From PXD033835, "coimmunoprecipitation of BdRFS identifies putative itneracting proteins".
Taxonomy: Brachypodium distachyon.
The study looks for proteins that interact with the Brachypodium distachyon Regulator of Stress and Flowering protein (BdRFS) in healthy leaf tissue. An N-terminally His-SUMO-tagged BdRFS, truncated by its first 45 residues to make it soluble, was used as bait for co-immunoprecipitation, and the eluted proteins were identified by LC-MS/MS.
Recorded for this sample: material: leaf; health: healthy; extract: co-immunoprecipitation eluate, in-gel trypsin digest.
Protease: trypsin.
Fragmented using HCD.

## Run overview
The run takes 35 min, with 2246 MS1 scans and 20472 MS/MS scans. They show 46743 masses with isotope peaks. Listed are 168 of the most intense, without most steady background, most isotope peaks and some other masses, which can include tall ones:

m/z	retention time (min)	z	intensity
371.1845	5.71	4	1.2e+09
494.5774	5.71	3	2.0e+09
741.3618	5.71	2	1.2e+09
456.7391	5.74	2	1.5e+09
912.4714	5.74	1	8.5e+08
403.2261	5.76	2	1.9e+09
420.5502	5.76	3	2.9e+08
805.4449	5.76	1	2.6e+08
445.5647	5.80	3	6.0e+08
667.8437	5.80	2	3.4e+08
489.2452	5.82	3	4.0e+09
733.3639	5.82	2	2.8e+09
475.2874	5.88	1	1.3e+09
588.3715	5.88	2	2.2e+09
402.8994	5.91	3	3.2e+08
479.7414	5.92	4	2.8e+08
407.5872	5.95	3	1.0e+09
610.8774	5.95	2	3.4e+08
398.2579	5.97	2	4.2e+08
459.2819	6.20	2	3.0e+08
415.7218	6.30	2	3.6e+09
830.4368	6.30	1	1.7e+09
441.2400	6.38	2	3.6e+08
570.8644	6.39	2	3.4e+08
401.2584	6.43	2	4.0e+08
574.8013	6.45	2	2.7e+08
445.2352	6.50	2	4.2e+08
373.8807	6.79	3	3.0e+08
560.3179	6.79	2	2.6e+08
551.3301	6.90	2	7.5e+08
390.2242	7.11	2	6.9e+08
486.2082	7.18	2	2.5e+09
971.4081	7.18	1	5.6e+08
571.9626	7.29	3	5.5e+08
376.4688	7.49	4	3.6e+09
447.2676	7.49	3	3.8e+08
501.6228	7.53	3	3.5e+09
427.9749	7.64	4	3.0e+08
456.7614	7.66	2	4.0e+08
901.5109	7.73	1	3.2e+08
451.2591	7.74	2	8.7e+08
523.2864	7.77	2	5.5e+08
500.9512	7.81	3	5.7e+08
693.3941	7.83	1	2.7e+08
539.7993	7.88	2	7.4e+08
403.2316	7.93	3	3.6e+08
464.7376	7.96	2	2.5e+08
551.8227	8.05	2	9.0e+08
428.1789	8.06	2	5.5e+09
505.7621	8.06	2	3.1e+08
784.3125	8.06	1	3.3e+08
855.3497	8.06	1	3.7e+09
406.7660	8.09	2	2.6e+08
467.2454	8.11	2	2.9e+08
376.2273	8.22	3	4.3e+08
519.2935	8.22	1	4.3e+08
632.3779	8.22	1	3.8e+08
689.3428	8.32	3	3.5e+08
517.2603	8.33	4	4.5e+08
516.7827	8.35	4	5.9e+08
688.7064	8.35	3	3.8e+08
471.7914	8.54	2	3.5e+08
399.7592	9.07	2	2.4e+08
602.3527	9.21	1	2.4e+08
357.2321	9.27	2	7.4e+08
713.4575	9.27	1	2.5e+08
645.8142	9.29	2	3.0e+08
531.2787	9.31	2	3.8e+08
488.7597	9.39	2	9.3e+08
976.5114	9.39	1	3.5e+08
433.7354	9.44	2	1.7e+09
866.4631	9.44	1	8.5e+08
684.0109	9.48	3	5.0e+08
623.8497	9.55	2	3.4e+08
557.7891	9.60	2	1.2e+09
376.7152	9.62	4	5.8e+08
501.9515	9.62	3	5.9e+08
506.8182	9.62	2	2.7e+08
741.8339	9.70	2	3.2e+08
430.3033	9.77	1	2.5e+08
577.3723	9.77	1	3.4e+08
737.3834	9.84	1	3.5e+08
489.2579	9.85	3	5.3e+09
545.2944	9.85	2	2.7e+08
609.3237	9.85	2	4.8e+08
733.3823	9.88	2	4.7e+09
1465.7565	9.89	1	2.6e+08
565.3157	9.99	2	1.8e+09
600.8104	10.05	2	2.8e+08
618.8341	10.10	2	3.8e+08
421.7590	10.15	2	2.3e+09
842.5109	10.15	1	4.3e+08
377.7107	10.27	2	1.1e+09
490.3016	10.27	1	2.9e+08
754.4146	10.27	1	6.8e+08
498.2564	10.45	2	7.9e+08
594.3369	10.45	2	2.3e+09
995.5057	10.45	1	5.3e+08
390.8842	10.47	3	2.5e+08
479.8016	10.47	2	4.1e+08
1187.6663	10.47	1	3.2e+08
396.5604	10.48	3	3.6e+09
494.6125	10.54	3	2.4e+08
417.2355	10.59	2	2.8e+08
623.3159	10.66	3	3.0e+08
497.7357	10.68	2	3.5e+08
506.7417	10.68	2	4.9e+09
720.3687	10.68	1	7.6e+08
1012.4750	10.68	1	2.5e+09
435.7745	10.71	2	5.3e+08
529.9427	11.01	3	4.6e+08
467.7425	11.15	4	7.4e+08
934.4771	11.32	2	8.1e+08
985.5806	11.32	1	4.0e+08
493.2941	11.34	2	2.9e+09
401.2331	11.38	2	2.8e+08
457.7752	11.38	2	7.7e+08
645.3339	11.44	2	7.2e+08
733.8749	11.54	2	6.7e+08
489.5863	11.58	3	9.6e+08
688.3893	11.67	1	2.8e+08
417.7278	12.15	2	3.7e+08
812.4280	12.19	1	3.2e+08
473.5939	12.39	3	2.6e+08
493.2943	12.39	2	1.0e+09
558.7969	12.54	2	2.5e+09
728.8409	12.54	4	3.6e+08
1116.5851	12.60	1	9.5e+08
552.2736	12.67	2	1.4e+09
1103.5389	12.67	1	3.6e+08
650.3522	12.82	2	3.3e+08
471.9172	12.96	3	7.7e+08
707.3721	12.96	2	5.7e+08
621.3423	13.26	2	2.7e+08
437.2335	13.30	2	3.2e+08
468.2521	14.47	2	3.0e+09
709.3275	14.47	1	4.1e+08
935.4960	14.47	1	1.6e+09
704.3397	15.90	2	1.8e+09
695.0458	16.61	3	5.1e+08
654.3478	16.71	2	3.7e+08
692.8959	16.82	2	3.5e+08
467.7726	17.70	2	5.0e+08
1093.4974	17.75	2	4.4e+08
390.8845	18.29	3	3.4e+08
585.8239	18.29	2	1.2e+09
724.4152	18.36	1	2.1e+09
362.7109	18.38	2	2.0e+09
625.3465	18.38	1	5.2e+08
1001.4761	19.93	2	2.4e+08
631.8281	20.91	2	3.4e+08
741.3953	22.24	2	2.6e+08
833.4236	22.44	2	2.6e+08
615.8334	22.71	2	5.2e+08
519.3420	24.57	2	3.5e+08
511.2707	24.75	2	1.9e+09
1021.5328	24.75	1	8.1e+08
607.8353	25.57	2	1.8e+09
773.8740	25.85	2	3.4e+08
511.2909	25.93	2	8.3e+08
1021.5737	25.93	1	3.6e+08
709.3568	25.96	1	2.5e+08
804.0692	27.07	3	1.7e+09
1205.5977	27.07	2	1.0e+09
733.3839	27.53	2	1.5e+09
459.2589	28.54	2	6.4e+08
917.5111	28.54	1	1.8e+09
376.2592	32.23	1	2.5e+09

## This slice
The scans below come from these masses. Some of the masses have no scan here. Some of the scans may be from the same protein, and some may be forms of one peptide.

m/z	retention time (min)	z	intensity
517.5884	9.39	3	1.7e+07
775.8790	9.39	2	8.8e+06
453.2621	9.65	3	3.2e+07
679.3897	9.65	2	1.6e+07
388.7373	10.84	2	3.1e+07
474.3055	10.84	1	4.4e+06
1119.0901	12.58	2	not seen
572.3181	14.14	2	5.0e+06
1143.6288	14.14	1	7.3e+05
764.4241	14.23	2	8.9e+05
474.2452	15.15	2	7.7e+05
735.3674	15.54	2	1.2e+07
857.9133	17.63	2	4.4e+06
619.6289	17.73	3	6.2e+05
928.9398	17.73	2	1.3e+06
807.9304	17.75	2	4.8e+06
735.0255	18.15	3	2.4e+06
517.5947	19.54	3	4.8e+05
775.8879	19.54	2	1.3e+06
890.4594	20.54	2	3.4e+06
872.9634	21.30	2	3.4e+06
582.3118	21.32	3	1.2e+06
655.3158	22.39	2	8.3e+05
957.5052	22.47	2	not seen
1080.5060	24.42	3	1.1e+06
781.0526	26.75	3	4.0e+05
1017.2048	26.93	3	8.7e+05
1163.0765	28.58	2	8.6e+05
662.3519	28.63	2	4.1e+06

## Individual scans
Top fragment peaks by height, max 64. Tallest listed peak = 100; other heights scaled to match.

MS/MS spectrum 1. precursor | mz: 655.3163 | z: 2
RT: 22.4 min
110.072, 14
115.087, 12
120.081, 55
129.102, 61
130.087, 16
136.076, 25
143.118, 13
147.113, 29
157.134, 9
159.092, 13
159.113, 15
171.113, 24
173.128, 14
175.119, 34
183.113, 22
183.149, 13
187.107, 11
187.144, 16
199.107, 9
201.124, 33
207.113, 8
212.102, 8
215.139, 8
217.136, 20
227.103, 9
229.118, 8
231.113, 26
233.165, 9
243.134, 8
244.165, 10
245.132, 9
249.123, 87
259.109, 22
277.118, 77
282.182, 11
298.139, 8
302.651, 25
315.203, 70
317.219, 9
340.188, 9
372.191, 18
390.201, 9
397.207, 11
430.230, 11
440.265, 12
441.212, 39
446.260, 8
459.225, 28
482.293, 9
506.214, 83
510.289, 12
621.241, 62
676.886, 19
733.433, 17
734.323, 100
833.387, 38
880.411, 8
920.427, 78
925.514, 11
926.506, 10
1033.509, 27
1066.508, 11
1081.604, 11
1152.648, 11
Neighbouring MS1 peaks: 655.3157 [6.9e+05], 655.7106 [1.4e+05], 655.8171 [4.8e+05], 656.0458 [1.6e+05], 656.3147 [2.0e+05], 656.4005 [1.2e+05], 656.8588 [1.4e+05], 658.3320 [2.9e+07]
Proposed peptide: EFLSVLDGNC(cam)R
Chance of being right: 99%
Source protein: Porphobilinogen deaminase, chloroplastic (LOC100836032, I1HXN5)
Marked peaks: 120.081: imm(F), 159.113: internal SV-CO, 173.128: internal LS-CO, 175.119: y1, 183.113: internal LS-H2O, 187.107: internal SV, 201.124: internal LS, 229.118: internal LD, 249.123: a2, 259.109: b2-H2O, 277.118: b2, 372.191: b3-H2O, 390.201: b3, 459.225: b4-H2O, 506.214: y4, 621.241: y5, 734.323: y6, 833.387: y7, 920.427: y8, 1033.509: y9

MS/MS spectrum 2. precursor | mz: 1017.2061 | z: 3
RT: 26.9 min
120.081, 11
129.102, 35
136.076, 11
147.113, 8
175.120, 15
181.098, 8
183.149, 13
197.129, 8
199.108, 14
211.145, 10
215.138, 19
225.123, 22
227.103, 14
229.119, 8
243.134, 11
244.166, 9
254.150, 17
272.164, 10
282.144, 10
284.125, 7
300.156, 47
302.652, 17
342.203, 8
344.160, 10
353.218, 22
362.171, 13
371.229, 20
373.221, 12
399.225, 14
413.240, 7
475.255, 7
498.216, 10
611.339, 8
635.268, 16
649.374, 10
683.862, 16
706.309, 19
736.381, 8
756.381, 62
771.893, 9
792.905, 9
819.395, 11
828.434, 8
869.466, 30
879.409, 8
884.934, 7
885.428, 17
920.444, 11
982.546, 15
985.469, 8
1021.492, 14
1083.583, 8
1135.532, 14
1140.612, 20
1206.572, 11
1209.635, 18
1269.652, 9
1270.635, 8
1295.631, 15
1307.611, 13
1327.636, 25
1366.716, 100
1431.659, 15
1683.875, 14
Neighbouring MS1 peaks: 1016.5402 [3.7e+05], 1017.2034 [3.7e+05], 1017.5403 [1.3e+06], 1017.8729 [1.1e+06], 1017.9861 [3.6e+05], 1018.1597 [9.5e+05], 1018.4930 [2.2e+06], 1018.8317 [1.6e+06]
Proposed peptide: IDIAVHSMKDVPTYLPEGTILPC(cam)NLPR
Chance of being right: 99%
Source protein: Porphobilinogen deaminase, chloroplastic (LOC100836032, I1HXN5)
Marked peaks: 136.076: imm(Y), 175.120: y1, 229.119: b2, 284.125: internal PEG, 342.203: b3, 344.160: internal PTY-H2O, 362.171: internal PTY, 413.240: b4, 475.255: internal PTYL, 611.339: internal PEGTIL, 649.374: b6, 683.862: y12^2, 756.381: y6, 869.466: y7, 982.546: y8, 1083.583: y9, 1140.612: y10, 1209.635: b11, 1269.652: y11, 1366.716: y12, 1683.875: b15
Probably co-isolated: ELGVPIVM(ox)HDYLTGGFTANTTLAHYC(cam)R (3+, m/z 1018.16): 243.134: b2, 300.156: b3, 399.225: b4, 498.216: y3, 635.268: y4, 706.309: y5, 819.395: y6, 920.444: y7, 1021.492: y8, 1135.532: y9, 1206.572: y10, 1307.611: y11

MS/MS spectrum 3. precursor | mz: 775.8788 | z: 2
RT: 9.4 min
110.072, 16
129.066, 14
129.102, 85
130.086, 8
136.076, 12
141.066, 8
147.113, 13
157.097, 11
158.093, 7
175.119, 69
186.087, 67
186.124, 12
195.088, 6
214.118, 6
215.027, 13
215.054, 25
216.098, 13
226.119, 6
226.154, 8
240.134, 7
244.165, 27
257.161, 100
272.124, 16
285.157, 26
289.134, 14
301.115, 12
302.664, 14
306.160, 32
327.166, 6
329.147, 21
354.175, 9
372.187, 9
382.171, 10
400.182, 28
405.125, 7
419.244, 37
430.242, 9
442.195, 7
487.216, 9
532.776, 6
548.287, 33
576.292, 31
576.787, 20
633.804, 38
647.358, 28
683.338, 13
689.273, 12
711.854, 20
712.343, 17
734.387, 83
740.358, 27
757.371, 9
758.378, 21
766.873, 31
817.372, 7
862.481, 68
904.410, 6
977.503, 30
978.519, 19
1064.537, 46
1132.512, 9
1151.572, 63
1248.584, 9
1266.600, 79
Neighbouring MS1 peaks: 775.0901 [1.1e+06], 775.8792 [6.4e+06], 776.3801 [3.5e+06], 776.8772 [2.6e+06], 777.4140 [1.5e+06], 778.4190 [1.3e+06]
Proposed peptide: AGGVDSSDKSVEIMR
Chance of being right: 99%
Source protein: Ferredoxin-thioredoxin reductase catalytic chain, chloroplastic (LOC100829821, I1HVX5)
Marked peaks: 129.066: b2, 129.102: internal GV-CO, 157.097: internal GV, 158.093: a3, 175.119: y1, 186.087: b3, 214.118: internal GGV, 257.161: a4, 272.124: internal GVD, 285.157: b4, 289.134: y2-NH3, 306.160: y2, 329.147: internal GGVD, 372.187: a5, 382.171: b5-H2O, 400.182: b5, 405.125: internal DSSD, 419.244: y3, 487.216: b6, 532.776: y9^2, 548.287: y4, 576.292: y10^2, 633.804: y11^2, 647.358: y5, 683.338: y12^2, 689.273: b8, 711.854: y13^2, 734.387: y6, 740.358: y14^2, 766.873: precursor-H2O^2, 817.372: b9, 862.481: y7, 904.410: b10, 977.503: y8, 1064.537: y9, 1132.512: b12, 1151.572: y10, 1248.584: y11-H2O, 1266.600: y11

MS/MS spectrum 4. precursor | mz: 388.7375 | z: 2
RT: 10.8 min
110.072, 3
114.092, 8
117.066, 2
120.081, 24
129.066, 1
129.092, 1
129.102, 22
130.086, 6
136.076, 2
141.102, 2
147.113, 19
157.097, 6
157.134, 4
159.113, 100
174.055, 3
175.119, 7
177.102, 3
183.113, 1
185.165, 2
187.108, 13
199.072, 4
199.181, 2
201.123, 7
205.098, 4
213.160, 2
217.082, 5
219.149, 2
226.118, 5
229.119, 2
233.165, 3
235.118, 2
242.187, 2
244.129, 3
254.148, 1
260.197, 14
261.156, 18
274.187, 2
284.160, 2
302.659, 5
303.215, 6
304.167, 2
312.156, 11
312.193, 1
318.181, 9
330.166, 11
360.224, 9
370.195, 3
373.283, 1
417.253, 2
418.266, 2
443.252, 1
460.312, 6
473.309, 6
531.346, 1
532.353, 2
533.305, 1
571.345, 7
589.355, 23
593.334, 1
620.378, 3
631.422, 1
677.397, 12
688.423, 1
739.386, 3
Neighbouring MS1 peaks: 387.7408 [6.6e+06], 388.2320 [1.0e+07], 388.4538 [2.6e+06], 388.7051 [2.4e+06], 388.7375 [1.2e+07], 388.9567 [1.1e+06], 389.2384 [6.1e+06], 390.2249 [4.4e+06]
Proposed peptide: VGFLVNK
Chance of being right: 99%
Source protein: Fibronectin type III-like domain-containing protein (LOC100820868, A0A0Q3EAL0)
Marked peaks: 120.081: imm(F), 129.102: a2, 130.086: y1-NH3, 147.113: y1, 157.097: b2, 244.129: y2-NH3, 261.156: y2, 304.167: b3, 318.181: internal GFL, 360.224: y3, 417.253: b4, 473.309: y4, 620.378: y5, 677.397: y6

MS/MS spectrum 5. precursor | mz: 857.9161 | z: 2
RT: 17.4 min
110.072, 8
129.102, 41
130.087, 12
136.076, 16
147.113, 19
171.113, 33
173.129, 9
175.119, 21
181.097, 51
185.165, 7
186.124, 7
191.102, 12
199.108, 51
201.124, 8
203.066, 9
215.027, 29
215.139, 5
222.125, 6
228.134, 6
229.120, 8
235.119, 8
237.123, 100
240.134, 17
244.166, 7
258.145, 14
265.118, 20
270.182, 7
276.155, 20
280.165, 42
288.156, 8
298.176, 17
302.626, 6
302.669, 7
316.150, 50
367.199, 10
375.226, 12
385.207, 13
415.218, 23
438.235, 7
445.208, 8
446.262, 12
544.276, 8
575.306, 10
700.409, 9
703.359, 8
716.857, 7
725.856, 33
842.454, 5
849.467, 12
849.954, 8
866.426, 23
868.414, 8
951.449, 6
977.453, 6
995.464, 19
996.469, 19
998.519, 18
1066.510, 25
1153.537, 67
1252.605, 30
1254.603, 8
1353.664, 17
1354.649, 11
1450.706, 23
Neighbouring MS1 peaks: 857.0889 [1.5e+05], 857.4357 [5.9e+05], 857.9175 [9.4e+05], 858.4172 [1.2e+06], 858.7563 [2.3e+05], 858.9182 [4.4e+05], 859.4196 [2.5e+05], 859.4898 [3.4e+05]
Proposed peptide: TYPTVSAEYQEAVEK
Chance of being right: 99%
Source protein: L-ascorbate peroxidase (LOC100838031, I1H6P1)
Marked peaks: 129.102: y1-H2O, 130.087: y1-NH3, 136.076: imm(Y), 147.113: y1, 171.113: internal AV, 173.129: internal TV-CO, 181.097: internal PT-H2O, 199.108: internal PT, 201.124: internal TV, 229.120: internal VE, 237.123: a2, 258.145: y2-H2O, 265.118: b2, 276.155: y2, 280.165: internal PTV-H2O, 288.156: internal TVS, 298.176: internal PTV, 375.226: y3, 385.207: internal PTVS, 445.208: b4-H2O, 446.262: y4, 544.276: b5-H2O, 575.306: y5, 703.359: y6, 716.857: y13-H2O^2, 725.856: y13^2, 866.426: y7, 977.453: y8-H2O, 995.464: y8, 996.469: y8+i, 1066.510: y9, 1153.537: y10, 1252.605: y11, 1353.664: y12, 1450.706: y13

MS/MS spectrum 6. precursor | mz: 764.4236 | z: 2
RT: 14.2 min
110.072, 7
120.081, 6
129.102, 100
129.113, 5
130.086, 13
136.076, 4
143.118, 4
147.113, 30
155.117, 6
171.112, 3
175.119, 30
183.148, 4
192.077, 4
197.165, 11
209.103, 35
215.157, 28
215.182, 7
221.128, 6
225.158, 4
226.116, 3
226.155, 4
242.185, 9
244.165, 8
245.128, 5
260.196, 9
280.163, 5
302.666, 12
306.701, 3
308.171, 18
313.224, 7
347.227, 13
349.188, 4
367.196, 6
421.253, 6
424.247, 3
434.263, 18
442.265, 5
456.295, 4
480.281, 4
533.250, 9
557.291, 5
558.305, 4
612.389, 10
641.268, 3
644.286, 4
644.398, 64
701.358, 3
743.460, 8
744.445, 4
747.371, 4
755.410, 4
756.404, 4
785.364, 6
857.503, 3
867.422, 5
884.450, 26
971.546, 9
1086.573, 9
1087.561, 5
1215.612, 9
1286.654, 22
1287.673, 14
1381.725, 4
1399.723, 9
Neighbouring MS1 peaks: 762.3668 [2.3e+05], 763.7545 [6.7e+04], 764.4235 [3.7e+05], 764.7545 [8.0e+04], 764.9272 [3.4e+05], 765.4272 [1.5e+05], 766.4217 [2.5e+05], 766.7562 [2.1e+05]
Proposed peptide: KLAEDNNVPLSSLK
Chance of being right: 99%
Source protein: Acetyltransferase component of pyruvate dehydrogenase complex (LOC100823294, A0A0Q3K692)
Marked peaks: 129.102: y1-H2O, 130.086: y1-NH3, 147.113: y1, 225.158: b2-NH3, 242.185: b2, 260.196: y2, 313.224: b3, 347.227: y3, 424.247: b4-H2O, 434.263: y4, 442.265: b4, 557.291: b5, 644.398: y6, 743.460: y7, 755.410: precursor-H2O^2, 785.364: b7, 857.503: y8, 867.422: b8-NH3, 884.450: b8, 971.546: y9, 1086.573: y10, 1215.612: y11, 1286.654: y12, 1381.725: b13, 1399.723: y13

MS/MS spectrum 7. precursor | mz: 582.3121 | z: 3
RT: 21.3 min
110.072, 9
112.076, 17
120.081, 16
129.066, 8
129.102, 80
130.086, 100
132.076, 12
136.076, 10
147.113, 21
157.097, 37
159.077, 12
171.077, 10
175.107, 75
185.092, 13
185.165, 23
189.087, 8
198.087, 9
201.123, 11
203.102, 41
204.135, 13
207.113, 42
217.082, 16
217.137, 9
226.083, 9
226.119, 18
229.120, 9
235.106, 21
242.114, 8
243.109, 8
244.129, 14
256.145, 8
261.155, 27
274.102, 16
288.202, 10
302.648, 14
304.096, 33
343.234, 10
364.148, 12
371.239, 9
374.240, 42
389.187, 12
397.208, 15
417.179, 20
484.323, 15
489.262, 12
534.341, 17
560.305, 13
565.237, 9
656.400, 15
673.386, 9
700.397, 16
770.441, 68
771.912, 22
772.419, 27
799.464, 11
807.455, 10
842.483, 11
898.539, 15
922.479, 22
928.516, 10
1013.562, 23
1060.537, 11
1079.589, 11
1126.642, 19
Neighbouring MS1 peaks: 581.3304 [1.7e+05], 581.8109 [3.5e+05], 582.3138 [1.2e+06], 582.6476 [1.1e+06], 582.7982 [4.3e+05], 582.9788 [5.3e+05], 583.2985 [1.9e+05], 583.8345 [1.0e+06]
Proposed peptide: TTGDMILDKPLADIGGK
Chance of being right: 99%
Source protein: Porphobilinogen deaminase, chloroplastic (LOC100836032, I1HXN5)
Marked peaks: 129.102: y1-H2O, 130.086: y1-NH3, 147.113: y1, 159.077: internal TG, 175.107: a2, 185.092: b2-H2O, 201.123: internal LD-CO, 203.102: b2, 204.135: y2, 229.120: internal LD, 242.114: b3-H2O, 244.129: y3-NH3, 261.155: y3, 274.102: internal TGD, 304.096: internal GDM, 374.240: y4, 397.208: internal PLAD, 417.179: internal GDMI, 489.262: y5, 560.305: y6, 673.386: y7, 770.441: y8, 771.912: y15^2, 772.419: y15^2+i, 898.539: y9, 1013.562: y10, 1126.642: y11

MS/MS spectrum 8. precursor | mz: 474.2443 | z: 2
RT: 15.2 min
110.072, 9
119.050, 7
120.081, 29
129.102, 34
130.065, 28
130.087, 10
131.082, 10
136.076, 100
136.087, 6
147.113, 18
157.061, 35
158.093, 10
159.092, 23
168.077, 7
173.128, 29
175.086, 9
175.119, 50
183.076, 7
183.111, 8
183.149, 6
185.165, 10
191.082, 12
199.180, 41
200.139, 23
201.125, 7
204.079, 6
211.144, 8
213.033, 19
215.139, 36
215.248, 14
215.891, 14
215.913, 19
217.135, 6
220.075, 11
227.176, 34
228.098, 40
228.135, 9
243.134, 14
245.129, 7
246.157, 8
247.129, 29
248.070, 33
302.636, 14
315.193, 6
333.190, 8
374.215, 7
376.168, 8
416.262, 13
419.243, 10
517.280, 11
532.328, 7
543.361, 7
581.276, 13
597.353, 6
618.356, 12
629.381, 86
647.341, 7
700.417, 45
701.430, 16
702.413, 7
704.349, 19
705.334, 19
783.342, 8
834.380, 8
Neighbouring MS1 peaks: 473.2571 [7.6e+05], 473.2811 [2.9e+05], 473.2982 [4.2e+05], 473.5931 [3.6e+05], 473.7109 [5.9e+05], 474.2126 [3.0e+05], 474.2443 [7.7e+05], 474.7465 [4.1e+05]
Proposed peptide: SC(cam)APLMLR
Chance of being right: 98%
Source protein: L-ascorbate peroxidase (LOC100838031, I1H6P1)
Marked peaks: 158.093: y1-NH3, 175.119: y1, 220.075: a2, 248.070: b2, 315.193: y5^2, 419.243: y3, 532.328: y4, 629.381: y5, 700.417: y6

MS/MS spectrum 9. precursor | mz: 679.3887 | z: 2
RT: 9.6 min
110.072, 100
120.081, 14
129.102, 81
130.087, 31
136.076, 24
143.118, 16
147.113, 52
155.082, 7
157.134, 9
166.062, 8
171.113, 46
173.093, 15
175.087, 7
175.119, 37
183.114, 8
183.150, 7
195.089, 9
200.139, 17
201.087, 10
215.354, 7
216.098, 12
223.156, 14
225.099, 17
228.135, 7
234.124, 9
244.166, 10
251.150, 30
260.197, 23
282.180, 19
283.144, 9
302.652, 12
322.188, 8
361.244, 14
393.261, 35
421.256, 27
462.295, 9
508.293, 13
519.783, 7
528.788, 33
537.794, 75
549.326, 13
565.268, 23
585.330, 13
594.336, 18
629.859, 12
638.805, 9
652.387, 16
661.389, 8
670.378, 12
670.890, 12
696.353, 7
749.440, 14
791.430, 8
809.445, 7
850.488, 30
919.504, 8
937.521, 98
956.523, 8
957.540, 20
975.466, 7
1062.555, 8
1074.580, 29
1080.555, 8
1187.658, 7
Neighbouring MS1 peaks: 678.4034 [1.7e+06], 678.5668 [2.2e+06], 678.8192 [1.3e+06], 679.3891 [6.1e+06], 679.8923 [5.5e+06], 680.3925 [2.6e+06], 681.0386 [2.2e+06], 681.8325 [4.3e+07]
Proposed peptide: VALHSTSLSTTLK
Chance of being right: 99%
Source protein: glucose-6-phosphate 1-epimerase (BRADI_4g28160v3, A0A2K2CQY1)
Marked peaks: 110.072: imm(H), 129.102: y1-H2O, 130.087: y1-NH3, 143.118: a2, 147.113: y1, 171.113: b2, 223.156: internal LH-CO, 225.099: internal HS, 251.150: internal LH, 260.197: y2, 322.188: internal ALH, 361.244: y3, 393.261: a4, 421.256: b4, 462.295: y4, 508.293: b5, 528.788: y10-H2O^2, 537.794: y10^2, 549.326: y5, 585.330: y11-H2O^2, 594.336: y11^2, 629.859: y12^2, 670.378: precursor-H2O^2, 749.440: y7, 809.445: b8, 850.488: y8, 919.504: y9-H2O, 937.521: y9, 1074.580: y10, 1187.658: y11

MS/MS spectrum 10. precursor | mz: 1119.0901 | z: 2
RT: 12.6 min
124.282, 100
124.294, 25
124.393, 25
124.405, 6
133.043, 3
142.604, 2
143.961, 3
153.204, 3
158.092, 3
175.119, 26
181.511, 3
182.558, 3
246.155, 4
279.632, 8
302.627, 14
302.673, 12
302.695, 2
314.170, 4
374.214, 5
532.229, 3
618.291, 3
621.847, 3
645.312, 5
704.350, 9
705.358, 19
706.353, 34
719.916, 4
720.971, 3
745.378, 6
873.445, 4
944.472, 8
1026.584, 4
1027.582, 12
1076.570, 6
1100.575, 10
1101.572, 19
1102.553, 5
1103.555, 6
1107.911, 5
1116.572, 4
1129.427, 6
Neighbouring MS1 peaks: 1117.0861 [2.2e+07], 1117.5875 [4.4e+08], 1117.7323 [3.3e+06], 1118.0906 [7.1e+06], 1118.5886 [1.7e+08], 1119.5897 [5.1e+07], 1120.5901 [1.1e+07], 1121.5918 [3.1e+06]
Proposed peptide: no confident match

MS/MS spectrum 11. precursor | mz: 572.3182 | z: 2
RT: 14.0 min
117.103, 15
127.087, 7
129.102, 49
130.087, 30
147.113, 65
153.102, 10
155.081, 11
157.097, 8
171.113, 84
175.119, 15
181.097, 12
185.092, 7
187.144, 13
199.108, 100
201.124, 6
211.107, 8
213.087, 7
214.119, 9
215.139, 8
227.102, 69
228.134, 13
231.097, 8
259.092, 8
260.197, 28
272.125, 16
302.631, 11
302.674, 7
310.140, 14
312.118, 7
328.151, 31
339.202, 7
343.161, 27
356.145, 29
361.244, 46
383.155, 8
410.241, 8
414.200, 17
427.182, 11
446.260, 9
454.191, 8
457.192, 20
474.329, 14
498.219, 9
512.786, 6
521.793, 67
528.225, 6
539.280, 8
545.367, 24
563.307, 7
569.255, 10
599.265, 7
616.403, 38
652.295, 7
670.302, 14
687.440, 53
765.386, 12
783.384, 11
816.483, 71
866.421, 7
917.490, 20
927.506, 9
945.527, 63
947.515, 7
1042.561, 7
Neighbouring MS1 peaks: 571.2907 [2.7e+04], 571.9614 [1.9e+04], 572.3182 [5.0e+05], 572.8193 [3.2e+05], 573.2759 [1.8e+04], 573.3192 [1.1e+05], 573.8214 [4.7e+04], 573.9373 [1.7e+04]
Proposed peptide: TPEEAAAITIK
Chance of being right: 99%
Source protein: Fibronectin type III-like domain-containing protein (LOC100820868, A0A0Q3EAL0)
Marked peaks: 129.102: y1-H2O, 130.087: y1-NH3, 147.113: y1, 171.113: a2, 181.097: b2-H2O, 187.144: internal IT-CO, 199.108: b2, 214.119: internal AAA, 215.139: internal IT, 227.102: internal PE, 231.097: internal EE-CO, 259.092: internal EE, 260.197: y2, 272.125: internal EAA, 310.140: b3-H2O, 328.151: b3, 343.161: internal EAAA, 356.145: internal PEE, 361.244: y3, 427.182: internal PEEA, 457.192: b4, 474.329: y4, 498.219: internal PEEAA, 512.786: y10-H2O^2, 521.793: y10^2, 528.225: b5, 545.367: y5, 563.307: precursor-H2O^2, 569.255: internal PEEAAA, 599.265: b6, 616.403: y6, 652.295: b7-H2O, 670.302: b7, 687.440: y7, 765.386: b8-H2O, 783.384: b8, 816.483: y8, 866.421: b9-H2O, 927.506: y9-H2O, 945.527: y9

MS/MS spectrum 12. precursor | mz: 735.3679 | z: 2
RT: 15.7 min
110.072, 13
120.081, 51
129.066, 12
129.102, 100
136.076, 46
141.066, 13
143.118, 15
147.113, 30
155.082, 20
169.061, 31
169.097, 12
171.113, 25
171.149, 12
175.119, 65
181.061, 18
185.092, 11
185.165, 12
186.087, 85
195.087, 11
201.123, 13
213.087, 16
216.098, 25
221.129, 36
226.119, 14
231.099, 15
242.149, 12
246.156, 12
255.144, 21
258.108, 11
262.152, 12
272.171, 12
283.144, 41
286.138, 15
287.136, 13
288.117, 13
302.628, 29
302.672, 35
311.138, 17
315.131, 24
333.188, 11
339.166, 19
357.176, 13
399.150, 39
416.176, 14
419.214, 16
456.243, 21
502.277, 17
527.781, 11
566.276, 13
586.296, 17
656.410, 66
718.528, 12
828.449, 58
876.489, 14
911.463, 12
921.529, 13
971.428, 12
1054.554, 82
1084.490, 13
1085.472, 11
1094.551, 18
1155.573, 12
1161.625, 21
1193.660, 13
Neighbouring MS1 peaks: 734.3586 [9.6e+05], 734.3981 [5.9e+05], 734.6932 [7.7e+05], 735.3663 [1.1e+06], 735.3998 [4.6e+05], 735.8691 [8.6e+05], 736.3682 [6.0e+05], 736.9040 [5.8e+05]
Proposed peptide: GQETPGEDPLLASR
Chance of being right: 98%
Source protein: Fibronectin type III-like domain-containing protein (LOC100820868, A0A0Q3EAL0)
Marked peaks: 169.061: b2-NH3, 175.119: y1, 186.087: b2, 262.152: y2, 287.136: a3, 315.131: b3, 333.188: y3, 399.150: b4-NH3, 416.176: b4, 527.781: y10^2, 656.410: y6, 1054.554: y10

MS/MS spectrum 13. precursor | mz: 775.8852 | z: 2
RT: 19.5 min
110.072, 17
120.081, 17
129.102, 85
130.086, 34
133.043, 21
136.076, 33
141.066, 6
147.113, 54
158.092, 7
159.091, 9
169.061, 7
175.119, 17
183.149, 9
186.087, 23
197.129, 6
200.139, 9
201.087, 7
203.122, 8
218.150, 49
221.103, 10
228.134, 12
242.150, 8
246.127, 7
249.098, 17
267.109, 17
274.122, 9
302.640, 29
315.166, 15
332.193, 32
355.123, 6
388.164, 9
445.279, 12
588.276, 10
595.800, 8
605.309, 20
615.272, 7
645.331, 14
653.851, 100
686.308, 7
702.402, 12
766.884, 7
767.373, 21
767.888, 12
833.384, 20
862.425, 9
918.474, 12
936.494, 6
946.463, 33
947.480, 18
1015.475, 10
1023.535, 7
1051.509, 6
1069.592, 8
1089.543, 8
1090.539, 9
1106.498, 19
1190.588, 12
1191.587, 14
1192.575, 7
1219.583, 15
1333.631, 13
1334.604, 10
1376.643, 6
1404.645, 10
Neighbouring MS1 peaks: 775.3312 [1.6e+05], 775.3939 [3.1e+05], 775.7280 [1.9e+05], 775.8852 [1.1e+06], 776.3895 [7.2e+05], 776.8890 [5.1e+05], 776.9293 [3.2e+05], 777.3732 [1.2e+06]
Proposed peptide: EDVRDAFIC(cam)LNAK
Chance of being right: 99%
Source protein: Porphobilinogen deaminase, chloroplastic (LOC100836032, I1HXN5)
Marked peaks: 120.081: imm(F), 129.102: y1-H2O, 130.086: y1-NH3, 133.043: imm(C(cam)), 147.113: y1, 158.092: internal NA-CO, 186.087: internal NA, 200.139: y2-H2O, 218.150: y2, 228.134: internal LN, 246.127: internal IC(cam)-CO, 274.122: internal IC(cam), 315.166: y3-NH3, 332.193: y3, 388.164: internal C(cam)LN, 445.279: y4, 588.276: y5-NH3, 595.800: y10-NH3^2, 605.309: y5, 615.272: b5, 645.331: y11-NH3^2, 653.851: y11^2, 686.308: b6, 766.884: precursor-H2O^2, 767.373: precursor-NH3^2, 833.384: b7, 918.474: a8, 936.494: y8, 946.463: b8, 1051.509: y9, 1106.498: b9, 1190.588: y10-NH3, 1191.587: a10, 1219.583: b10, 1333.631: b11, 1404.645: b12

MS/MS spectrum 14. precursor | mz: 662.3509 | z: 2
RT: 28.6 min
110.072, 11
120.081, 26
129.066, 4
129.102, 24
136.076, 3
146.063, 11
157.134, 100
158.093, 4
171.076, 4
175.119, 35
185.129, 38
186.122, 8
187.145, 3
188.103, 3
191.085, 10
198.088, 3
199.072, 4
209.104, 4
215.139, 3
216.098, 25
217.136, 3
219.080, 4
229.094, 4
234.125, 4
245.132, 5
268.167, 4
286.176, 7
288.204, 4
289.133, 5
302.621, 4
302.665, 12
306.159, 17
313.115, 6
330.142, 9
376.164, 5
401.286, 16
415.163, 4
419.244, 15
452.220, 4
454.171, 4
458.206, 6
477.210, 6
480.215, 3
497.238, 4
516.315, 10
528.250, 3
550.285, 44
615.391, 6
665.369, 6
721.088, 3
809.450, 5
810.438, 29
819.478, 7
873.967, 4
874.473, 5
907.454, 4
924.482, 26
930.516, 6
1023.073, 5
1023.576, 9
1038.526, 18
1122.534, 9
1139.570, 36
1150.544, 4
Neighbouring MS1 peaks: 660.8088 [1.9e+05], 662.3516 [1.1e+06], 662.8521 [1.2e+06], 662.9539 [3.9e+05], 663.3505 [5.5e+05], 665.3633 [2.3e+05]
Proposed peptide: AITNNFIMLMR
Chance of being right: 99%
Source protein: Fibronectin type III-like domain-containing protein (LOC100820868, A0A0Q3EAL0)
Marked peaks: 120.081: imm(F), 157.134: a2, 158.093: y1-NH3, 175.119: y1, 185.129: b2, 187.145: internal IT-CO, 188.103: internal TN-CO, 198.088: internal TN-H2O, 215.139: internal IT, 216.098: internal TN, 217.136: internal IM-CO, 229.094: internal NN, 245.132: internal IM, 268.167: b3-H2O, 286.176: b3, 289.133: y2-NH3, 306.159: y2, 330.142: internal TNN, 376.164: internal NNF, 419.244: y3, 477.210: internal TNNF, 497.238: b5-NH3, 550.285: y4, 810.438: y6, 907.454: y7-NH3, 924.482: y7, 1038.526: y8, 1139.570: y9

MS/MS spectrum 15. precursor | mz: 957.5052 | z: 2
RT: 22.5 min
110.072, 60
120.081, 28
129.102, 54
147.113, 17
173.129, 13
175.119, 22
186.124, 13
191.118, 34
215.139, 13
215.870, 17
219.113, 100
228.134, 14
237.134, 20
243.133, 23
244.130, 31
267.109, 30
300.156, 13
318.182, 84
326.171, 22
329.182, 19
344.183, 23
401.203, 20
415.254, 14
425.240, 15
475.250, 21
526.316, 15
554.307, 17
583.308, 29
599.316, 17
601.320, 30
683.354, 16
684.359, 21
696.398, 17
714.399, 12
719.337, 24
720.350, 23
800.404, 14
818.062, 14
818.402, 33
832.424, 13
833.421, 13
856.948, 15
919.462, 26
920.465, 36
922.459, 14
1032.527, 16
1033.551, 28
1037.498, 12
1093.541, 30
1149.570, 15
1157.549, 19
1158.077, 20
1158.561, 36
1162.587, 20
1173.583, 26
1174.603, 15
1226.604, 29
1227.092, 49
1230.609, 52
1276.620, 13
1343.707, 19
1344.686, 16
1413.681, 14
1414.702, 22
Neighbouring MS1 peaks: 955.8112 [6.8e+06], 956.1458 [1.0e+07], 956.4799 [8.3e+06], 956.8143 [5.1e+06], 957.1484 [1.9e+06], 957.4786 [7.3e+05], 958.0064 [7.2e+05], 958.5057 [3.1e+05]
Proposed peptide: IETVQLGPTQSWVAEQK
Chance of being right: 90%
Source protein: glucose-6-phosphate 1-epimerase (BRADI_4g28160v3, A0A2K2CQY1)
Marked peaks: 129.102: y1-H2O, 147.113: y1, 215.139: a2, 243.133: b2, 326.171: b3-H2O, 344.183: b3, 425.240: b4-H2O, 475.250: y4, 1173.583: y10, 1230.609: y11, 1343.707: y12

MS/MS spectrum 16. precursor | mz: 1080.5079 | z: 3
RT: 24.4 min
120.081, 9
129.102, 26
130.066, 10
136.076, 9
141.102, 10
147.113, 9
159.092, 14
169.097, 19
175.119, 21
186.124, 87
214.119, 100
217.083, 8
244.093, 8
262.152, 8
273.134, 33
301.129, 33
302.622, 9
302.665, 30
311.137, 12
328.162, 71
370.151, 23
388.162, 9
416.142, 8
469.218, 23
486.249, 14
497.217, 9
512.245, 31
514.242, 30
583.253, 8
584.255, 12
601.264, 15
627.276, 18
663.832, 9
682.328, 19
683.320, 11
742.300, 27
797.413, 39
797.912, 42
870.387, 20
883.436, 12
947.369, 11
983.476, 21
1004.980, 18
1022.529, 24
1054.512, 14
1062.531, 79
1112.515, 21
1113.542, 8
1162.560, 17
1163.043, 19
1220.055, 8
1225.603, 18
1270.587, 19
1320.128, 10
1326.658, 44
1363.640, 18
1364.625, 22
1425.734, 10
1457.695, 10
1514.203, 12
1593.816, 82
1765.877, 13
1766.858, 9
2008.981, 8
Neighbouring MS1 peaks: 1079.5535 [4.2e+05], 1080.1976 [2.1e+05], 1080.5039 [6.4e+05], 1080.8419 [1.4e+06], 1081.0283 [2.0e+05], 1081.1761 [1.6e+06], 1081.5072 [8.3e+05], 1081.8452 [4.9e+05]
Proposed peptide: NVNWSVTDSEVNEGDPAVTLELKDDSYSR
Chance of being right: 99%
Source protein: glucose-6-phosphate 1-epimerase (BRADI_4g28160v3, A0A2K2CQY1)
Marked peaks: 136.076: imm(Y), 141.102: internal PA-CO, 159.092: imm(W), 169.097: internal PA, 175.119: y1, 186.124: a2, 214.119: b2, 217.083: internal TD, 244.093: internal NE, 262.152: y2, 273.134: internal NW-CO, 301.129: internal NW, 311.137: b3-NH3, 328.162: b3, 370.151: internal NWS-H2O, 388.162: internal NWS, 416.142: internal NEGD, 486.249: a4, 497.217: b4-NH3, 512.245: y4, 514.242: b4, 584.255: b5-NH3, 627.276: y5, 663.832: y11^2, 682.328: b6-H2O, 683.320: b6-NH3, 742.300: y6, 797.413: y14^2, 797.912: y14^2+i, 870.387: y7, 883.436: y16^2, 983.476: y8, 1004.980: y18^2, 1054.512: y19^2, 1112.515: y9, 1162.560: y21^2, 1220.055: y22^2, 1225.603: y10, 1270.587: y23^2, 1320.128: y24^2, 1326.658: y11, 1363.640: y25^2, 1364.625: b25^2, 1425.734: y12, 1593.816: y14, 1765.877: y16

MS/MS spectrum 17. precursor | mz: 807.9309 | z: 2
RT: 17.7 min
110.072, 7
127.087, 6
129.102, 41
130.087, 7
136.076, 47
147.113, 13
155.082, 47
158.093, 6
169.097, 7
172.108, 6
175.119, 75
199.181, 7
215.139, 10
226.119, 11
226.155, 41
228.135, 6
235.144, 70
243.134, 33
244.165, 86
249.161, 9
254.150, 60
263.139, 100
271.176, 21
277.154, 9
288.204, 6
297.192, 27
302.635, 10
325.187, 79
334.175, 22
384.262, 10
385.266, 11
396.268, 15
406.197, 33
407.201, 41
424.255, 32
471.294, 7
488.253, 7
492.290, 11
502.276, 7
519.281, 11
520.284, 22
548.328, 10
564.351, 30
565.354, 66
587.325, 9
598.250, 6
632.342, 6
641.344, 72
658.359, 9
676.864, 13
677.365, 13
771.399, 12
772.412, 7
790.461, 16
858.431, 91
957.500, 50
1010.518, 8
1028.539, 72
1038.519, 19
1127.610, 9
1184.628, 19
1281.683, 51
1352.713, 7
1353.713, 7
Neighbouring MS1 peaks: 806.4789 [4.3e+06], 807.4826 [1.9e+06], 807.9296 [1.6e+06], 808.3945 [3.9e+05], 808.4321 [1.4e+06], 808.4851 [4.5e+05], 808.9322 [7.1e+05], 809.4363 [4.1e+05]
Proposed peptide: VYAPGVAVSEGNGGLPK
Chance of being right: 99%
Source protein: glucose-6-phosphate 1-epimerase (BRADI_4g28160v3, A0A2K2CQY1)
Marked peaks: 127.087: internal PG-CO, 129.102: y1-H2O, 130.087: y1-NH3, 136.076: imm(Y), 147.113: y1, 155.082: internal PG, 169.097: internal AP, 226.119: internal APG, 226.155: y2-H2O, 228.135: internal GVA, 235.144: a2, 244.165: y2, 254.150: internal PGV, 263.139: b2, 325.187: internal APGV, 334.175: b3, 424.255: internal PGVAV, 471.294: y5, 488.253: b5, 587.325: b6, 632.342: y14-H2O^2, 641.344: y14^2, 658.359: b7, 676.864: y15^2, 677.365: y15^2+i, 771.399: y8, 858.431: y9, 957.500: y10, 1010.518: y11-H2O, 1028.539: y11, 1127.610: y12, 1184.628: y13, 1281.683: y14, 1352.713: y15, 1353.713: y15+i

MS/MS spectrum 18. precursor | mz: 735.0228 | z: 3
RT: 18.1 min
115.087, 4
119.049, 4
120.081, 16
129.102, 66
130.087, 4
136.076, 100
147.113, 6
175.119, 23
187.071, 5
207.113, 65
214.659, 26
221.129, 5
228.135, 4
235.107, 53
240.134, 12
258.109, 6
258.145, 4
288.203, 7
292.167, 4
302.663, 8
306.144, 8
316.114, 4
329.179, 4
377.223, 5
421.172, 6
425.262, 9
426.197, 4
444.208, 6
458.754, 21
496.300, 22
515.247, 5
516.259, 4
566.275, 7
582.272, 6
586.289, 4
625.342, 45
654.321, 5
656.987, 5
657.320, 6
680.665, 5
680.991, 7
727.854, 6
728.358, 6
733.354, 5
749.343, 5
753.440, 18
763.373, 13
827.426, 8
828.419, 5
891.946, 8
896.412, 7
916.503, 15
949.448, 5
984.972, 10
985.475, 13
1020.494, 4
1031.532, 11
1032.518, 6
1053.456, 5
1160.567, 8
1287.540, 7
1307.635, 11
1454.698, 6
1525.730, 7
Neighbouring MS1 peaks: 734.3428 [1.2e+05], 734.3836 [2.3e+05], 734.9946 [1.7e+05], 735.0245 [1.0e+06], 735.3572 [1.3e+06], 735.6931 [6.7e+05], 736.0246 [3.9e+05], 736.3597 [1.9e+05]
Proposed peptide: YAADEKAFFEDYKEAHLR
Chance of being right: 99%
Source protein: L-ascorbate peroxidase (LOC100838031, I1H6P1)
Marked peaks: 120.081: imm(F), 136.076: imm(Y), 175.119: y1, 187.071: internal AD, 207.113: a2, 235.107: b2, 240.134: internal EK-H2O, 258.109: internal AAD, 258.145: internal EK, 288.203: y2, 292.167: internal YK, 306.144: b3, 316.114: internal ADE, 329.179: internal EKA, 377.223: y6^2, 421.172: b4, 425.262: y3, 444.208: internal ADEK, 458.754: y7^2, 496.300: y4, 516.259: y8^2, 625.342: y5, 654.321: y10^2, 656.987: y16^3, 657.320: y16^3+i, 680.665: y17^3, 727.854: y11^2, 728.358: y11^2+i, 749.343: b7, 753.440: y6, 763.373: y12^2, 827.426: y13^2, 891.946: y14^2, 896.412: b8, 916.503: y7, 949.448: y15^2, 984.972: y16^2, 985.475: y16^2+i, 1020.494: y17^2, 1031.532: y8, 1160.567: y9, 1287.540: b11, 1307.635: y10, 1454.698: y11, 1525.730: y12

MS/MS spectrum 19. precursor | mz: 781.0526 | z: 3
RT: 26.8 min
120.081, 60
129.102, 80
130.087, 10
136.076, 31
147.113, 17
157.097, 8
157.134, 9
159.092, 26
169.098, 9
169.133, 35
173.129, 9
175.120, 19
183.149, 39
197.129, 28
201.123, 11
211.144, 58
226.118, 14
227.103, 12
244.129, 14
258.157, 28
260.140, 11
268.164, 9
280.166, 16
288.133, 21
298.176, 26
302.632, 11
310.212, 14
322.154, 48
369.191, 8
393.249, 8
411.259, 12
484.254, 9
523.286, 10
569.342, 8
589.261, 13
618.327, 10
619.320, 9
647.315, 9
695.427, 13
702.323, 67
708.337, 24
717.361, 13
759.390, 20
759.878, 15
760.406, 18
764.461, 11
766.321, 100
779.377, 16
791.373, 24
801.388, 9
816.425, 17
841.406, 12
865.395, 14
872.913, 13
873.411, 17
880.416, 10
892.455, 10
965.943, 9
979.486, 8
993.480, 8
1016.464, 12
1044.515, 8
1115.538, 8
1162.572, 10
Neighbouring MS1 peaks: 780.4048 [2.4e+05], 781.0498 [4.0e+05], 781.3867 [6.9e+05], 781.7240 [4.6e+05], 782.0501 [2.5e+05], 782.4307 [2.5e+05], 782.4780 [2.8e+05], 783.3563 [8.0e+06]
Proposed peptide: LPVTWYPASFADKVPMTDM(ox)R
Chance of being right: 98%
Source protein: Fibronectin type III-like domain-containing protein (LOC100820868, A0A0Q3EAL0)
Marked peaks: 120.081: imm(F), 136.076: imm(Y), 159.092: imm(W), 169.098: internal PA, 169.133: internal PV-CO, 173.129: internal VT-CO, 175.120: y1, 183.149: a2, 197.129: internal PV, 201.123: internal VT, 211.144: b2, 244.129: internal DK, 258.157: y2-CH4SO, 260.140: internal TW-CO, 280.166: internal PVT-H2O, 288.133: internal TW, 298.176: internal PVT, 310.212: b3, 322.154: y2, 393.249: b4-H2O, 411.259: b4, 484.254: internal PVTW, 589.261: internal PASFAD, 647.315: internal PVTWY, 702.323: y6-CH4SO, 760.406: b6, 766.321: y6, 791.373: y14^2, 801.388: y7-CH4SO, 865.395: y7, 872.913: y15^2, 873.411: y15^2+i, 965.943: y16^2, 993.480: y8, 1016.464: y17^2, 1044.515: y9-CH4SO, 1162.572: b10

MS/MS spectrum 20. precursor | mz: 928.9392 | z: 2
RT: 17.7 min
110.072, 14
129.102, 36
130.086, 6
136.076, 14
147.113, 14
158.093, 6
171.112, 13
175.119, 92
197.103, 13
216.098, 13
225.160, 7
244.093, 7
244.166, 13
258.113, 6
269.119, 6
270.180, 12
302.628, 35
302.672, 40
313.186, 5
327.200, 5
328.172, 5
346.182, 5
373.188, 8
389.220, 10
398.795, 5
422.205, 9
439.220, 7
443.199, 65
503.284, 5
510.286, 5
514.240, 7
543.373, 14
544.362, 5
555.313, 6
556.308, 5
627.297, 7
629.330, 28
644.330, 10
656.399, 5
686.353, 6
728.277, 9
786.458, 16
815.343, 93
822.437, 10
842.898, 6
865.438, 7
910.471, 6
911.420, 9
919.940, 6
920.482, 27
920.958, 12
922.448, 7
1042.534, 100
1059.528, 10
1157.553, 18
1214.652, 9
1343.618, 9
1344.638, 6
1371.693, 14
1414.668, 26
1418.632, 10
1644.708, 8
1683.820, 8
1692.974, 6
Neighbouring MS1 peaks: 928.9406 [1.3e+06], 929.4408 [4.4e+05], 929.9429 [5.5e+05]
Proposed peptide: GRNDAWDGYGGAVVYTR
Chance of being right: 99%
Source protein: VDE lipocalin domain-containing protein (LOC100829969, I1IWZ4)
Marked peaks: 136.076: imm(Y), 158.093: y1-NH3, 171.112: internal AV, 175.119: y1, 197.103: b2-NH3, 270.180: internal AVV, 327.200: internal GAVV, 328.172: b3, 422.205: y3-NH3, 443.199: b4, 514.240: b5, 815.343: b7, 822.437: y8, 919.940: precursor-H2O^2, 1042.534: y10, 1157.553: y11, 1343.618: y12, 1414.668: y13, 1418.632: b14

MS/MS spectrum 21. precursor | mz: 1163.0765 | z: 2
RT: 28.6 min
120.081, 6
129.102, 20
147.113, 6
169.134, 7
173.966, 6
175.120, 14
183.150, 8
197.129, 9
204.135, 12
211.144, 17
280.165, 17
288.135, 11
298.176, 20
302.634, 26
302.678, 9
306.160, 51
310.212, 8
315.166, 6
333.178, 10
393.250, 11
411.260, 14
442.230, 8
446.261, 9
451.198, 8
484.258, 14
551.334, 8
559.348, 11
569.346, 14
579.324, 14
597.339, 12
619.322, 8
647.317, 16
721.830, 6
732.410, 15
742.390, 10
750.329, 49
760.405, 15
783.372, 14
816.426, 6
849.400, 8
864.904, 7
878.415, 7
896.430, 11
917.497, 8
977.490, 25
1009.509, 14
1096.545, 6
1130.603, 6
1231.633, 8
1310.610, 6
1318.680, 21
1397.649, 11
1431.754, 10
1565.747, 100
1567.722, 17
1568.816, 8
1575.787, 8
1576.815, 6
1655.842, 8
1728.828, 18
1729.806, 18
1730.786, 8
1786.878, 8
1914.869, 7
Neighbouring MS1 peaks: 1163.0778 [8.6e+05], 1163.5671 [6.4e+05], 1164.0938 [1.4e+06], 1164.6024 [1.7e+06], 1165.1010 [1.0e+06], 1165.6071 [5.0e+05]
Compared with scan 19, this peptide measures about 16.00 Da lighter. Shared peaks include that scan's b2, b3, b4, b6 and y1. Moved by the same mass, divided by the ion's charge: that scan's y2 to 306.160, y6 to 750.329, y7 to 849.400, y8 to 977.490, y14^2 to 783.372.
Proposed peptide: LPVTWYPASFADKVPMTDMR
Chance of being right: 99%
Source protein: Fibronectin type III-like domain-containing protein (LOC100820868, A0A0Q3EAL0)
Marked peaks: 120.081: imm(F), 169.134: internal PV-CO, 175.120: y1, 183.150: a2, 197.129: internal PV, 211.144: b2, 280.165: internal PVT-H2O, 288.135: internal TW, 298.176: internal PVT, 306.160: y2, 310.212: b3, 315.166: internal ADK, 393.250: b4-H2O, 411.260: b4, 451.198: internal TWY, 484.258: internal PVTW, 569.346: a5, 579.324: b5-H2O, 597.339: b5, 647.317: internal PVTWY, 732.410: a6, 742.390: b6-H2O, 750.329: y6, 760.405: b6, 783.372: y14^2, 849.400: y7, 864.904: y15^2, 977.490: y8, 1310.610: y11, 1397.649: y12, 1565.747: y14, 1655.842: b15-NH3, 1728.828: y15, 1786.878: b16-NH3, 1914.869: y16

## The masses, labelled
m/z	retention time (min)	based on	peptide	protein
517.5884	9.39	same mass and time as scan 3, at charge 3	AGGVDSSDKSVEIMR	Ferredoxin-thioredoxin reductase catalytic chain, chloroplastic (I1HVX5)
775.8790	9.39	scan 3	AGGVDSSDKSVEIMR	Ferredoxin-thioredoxin reductase catalytic chain, chloroplastic (I1HVX5)
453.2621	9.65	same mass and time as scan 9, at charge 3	VALHSTSLSTTLK	glucose-6-phosphate 1-epimerase (A0A2K2CQY1)
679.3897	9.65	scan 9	VALHSTSLSTTLK	glucose-6-phosphate 1-epimerase (A0A2K2CQY1)
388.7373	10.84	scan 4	VGFLVNK	Fibronectin type III-like domain-containing protein (A0A0Q3EAL0)
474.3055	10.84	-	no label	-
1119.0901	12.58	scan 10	no label	-
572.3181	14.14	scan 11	TPEEAAAITIK	Fibronectin type III-like domain-containing protein (A0A0Q3EAL0)
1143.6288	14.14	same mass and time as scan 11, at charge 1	TPEEAAAITIK	Fibronectin type III-like domain-containing protein (A0A0Q3EAL0)
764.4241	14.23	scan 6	KLAEDNNVPLSSLK	Acetyltransferase component of pyruvate dehydrogenase complex (A0A0Q3K692)
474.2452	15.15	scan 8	SC(cam)APLMLR	L-ascorbate peroxidase (I1H6P1)
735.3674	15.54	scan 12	GQETPGEDPLLASR	Fibronectin type III-like domain-containing protein (A0A0Q3EAL0)
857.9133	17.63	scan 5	TYPTVSAEYQEAVEK	L-ascorbate peroxidase (I1H6P1)
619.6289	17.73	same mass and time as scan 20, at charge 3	GRNDAWDGYGGAVVYTR	VDE lipocalin domain-containing protein (I1IWZ4)
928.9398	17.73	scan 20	GRNDAWDGYGGAVVYTR	VDE lipocalin domain-containing protein (I1IWZ4)
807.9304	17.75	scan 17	VYAPGVAVSEGNGGLPK	glucose-6-phosphate 1-epimerase (A0A2K2CQY1)
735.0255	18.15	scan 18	YAADEKAFFEDYKEAHLR	L-ascorbate peroxidase (I1H6P1)
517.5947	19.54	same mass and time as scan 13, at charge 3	EDVRDAFIC(cam)LNAK	Porphobilinogen deaminase, chloroplastic (I1HXN5)
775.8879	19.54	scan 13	EDVRDAFIC(cam)LNAK	Porphobilinogen deaminase, chloroplastic (I1HXN5)
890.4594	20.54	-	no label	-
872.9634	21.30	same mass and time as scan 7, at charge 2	TTGDMILDKPLADIGGK	Porphobilinogen deaminase, chloroplastic (I1HXN5)
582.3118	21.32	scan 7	TTGDMILDKPLADIGGK	Porphobilinogen deaminase, chloroplastic (I1HXN5)
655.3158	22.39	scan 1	EFLSVLDGNC(cam)R	Porphobilinogen deaminase, chloroplastic (I1HXN5)
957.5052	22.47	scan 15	IETVQLGPTQSWVAEQK	glucose-6-phosphate 1-epimerase (A0A2K2CQY1)
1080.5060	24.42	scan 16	NVNWSVTDSEVNEGDPAVTLELKDDSYSR	glucose-6-phosphate 1-epimerase (A0A2K2CQY1)
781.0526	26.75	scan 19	LPVTWYPASFADKVPMTDM(ox)R	Fibronectin type III-like domain-containing protein (A0A0Q3EAL0)
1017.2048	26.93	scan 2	IDIAVHSMKDVPTYLPEGTILPC(cam)NLPR	Porphobilinogen deaminase, chloroplastic (I1HXN5)
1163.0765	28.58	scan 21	LPVTWYPASFADKVPMTDMR	Fibronectin type III-like domain-containing protein (A0A0Q3EAL0)
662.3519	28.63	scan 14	AITNNFIMLMR	Fibronectin type III-like domain-containing protein (A0A0Q3EAL0)

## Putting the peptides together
- Scans 1, 2, 7 and 13: 4 peptides of Porphobilinogen deaminase, chloroplastic (LOC100836032, I1HXN5). These scans cover residues 90-106, 122-161 and 280-290 of its 357 residues.
- Scans 4, 11, 12, 14, 19 and 21: 5 peptides of Fibronectin type III-like domain-containing protein (LOC100820868, A0A0Q3EAL0). These scans cover residues 76-82, 178-191, 317-327, 359-369 and 587-606 of its 774 residues.
- Scans 5, 8 and 18: 3 peptides of L-ascorbate peroxidase (LOC100838031, I1H6P1). These scans cover residues 4-18, 31-38 and 224-241 of its 250 residues.
- Scans 9, 15, 16 and 17: 4 peptides of glucose-6-phosphate 1-epimerase (BRADI_4g28160v3, A0A2K2CQY1). These scans cover residues 90-106, 176-204, 217-229 and 346-362 of its 366 residues.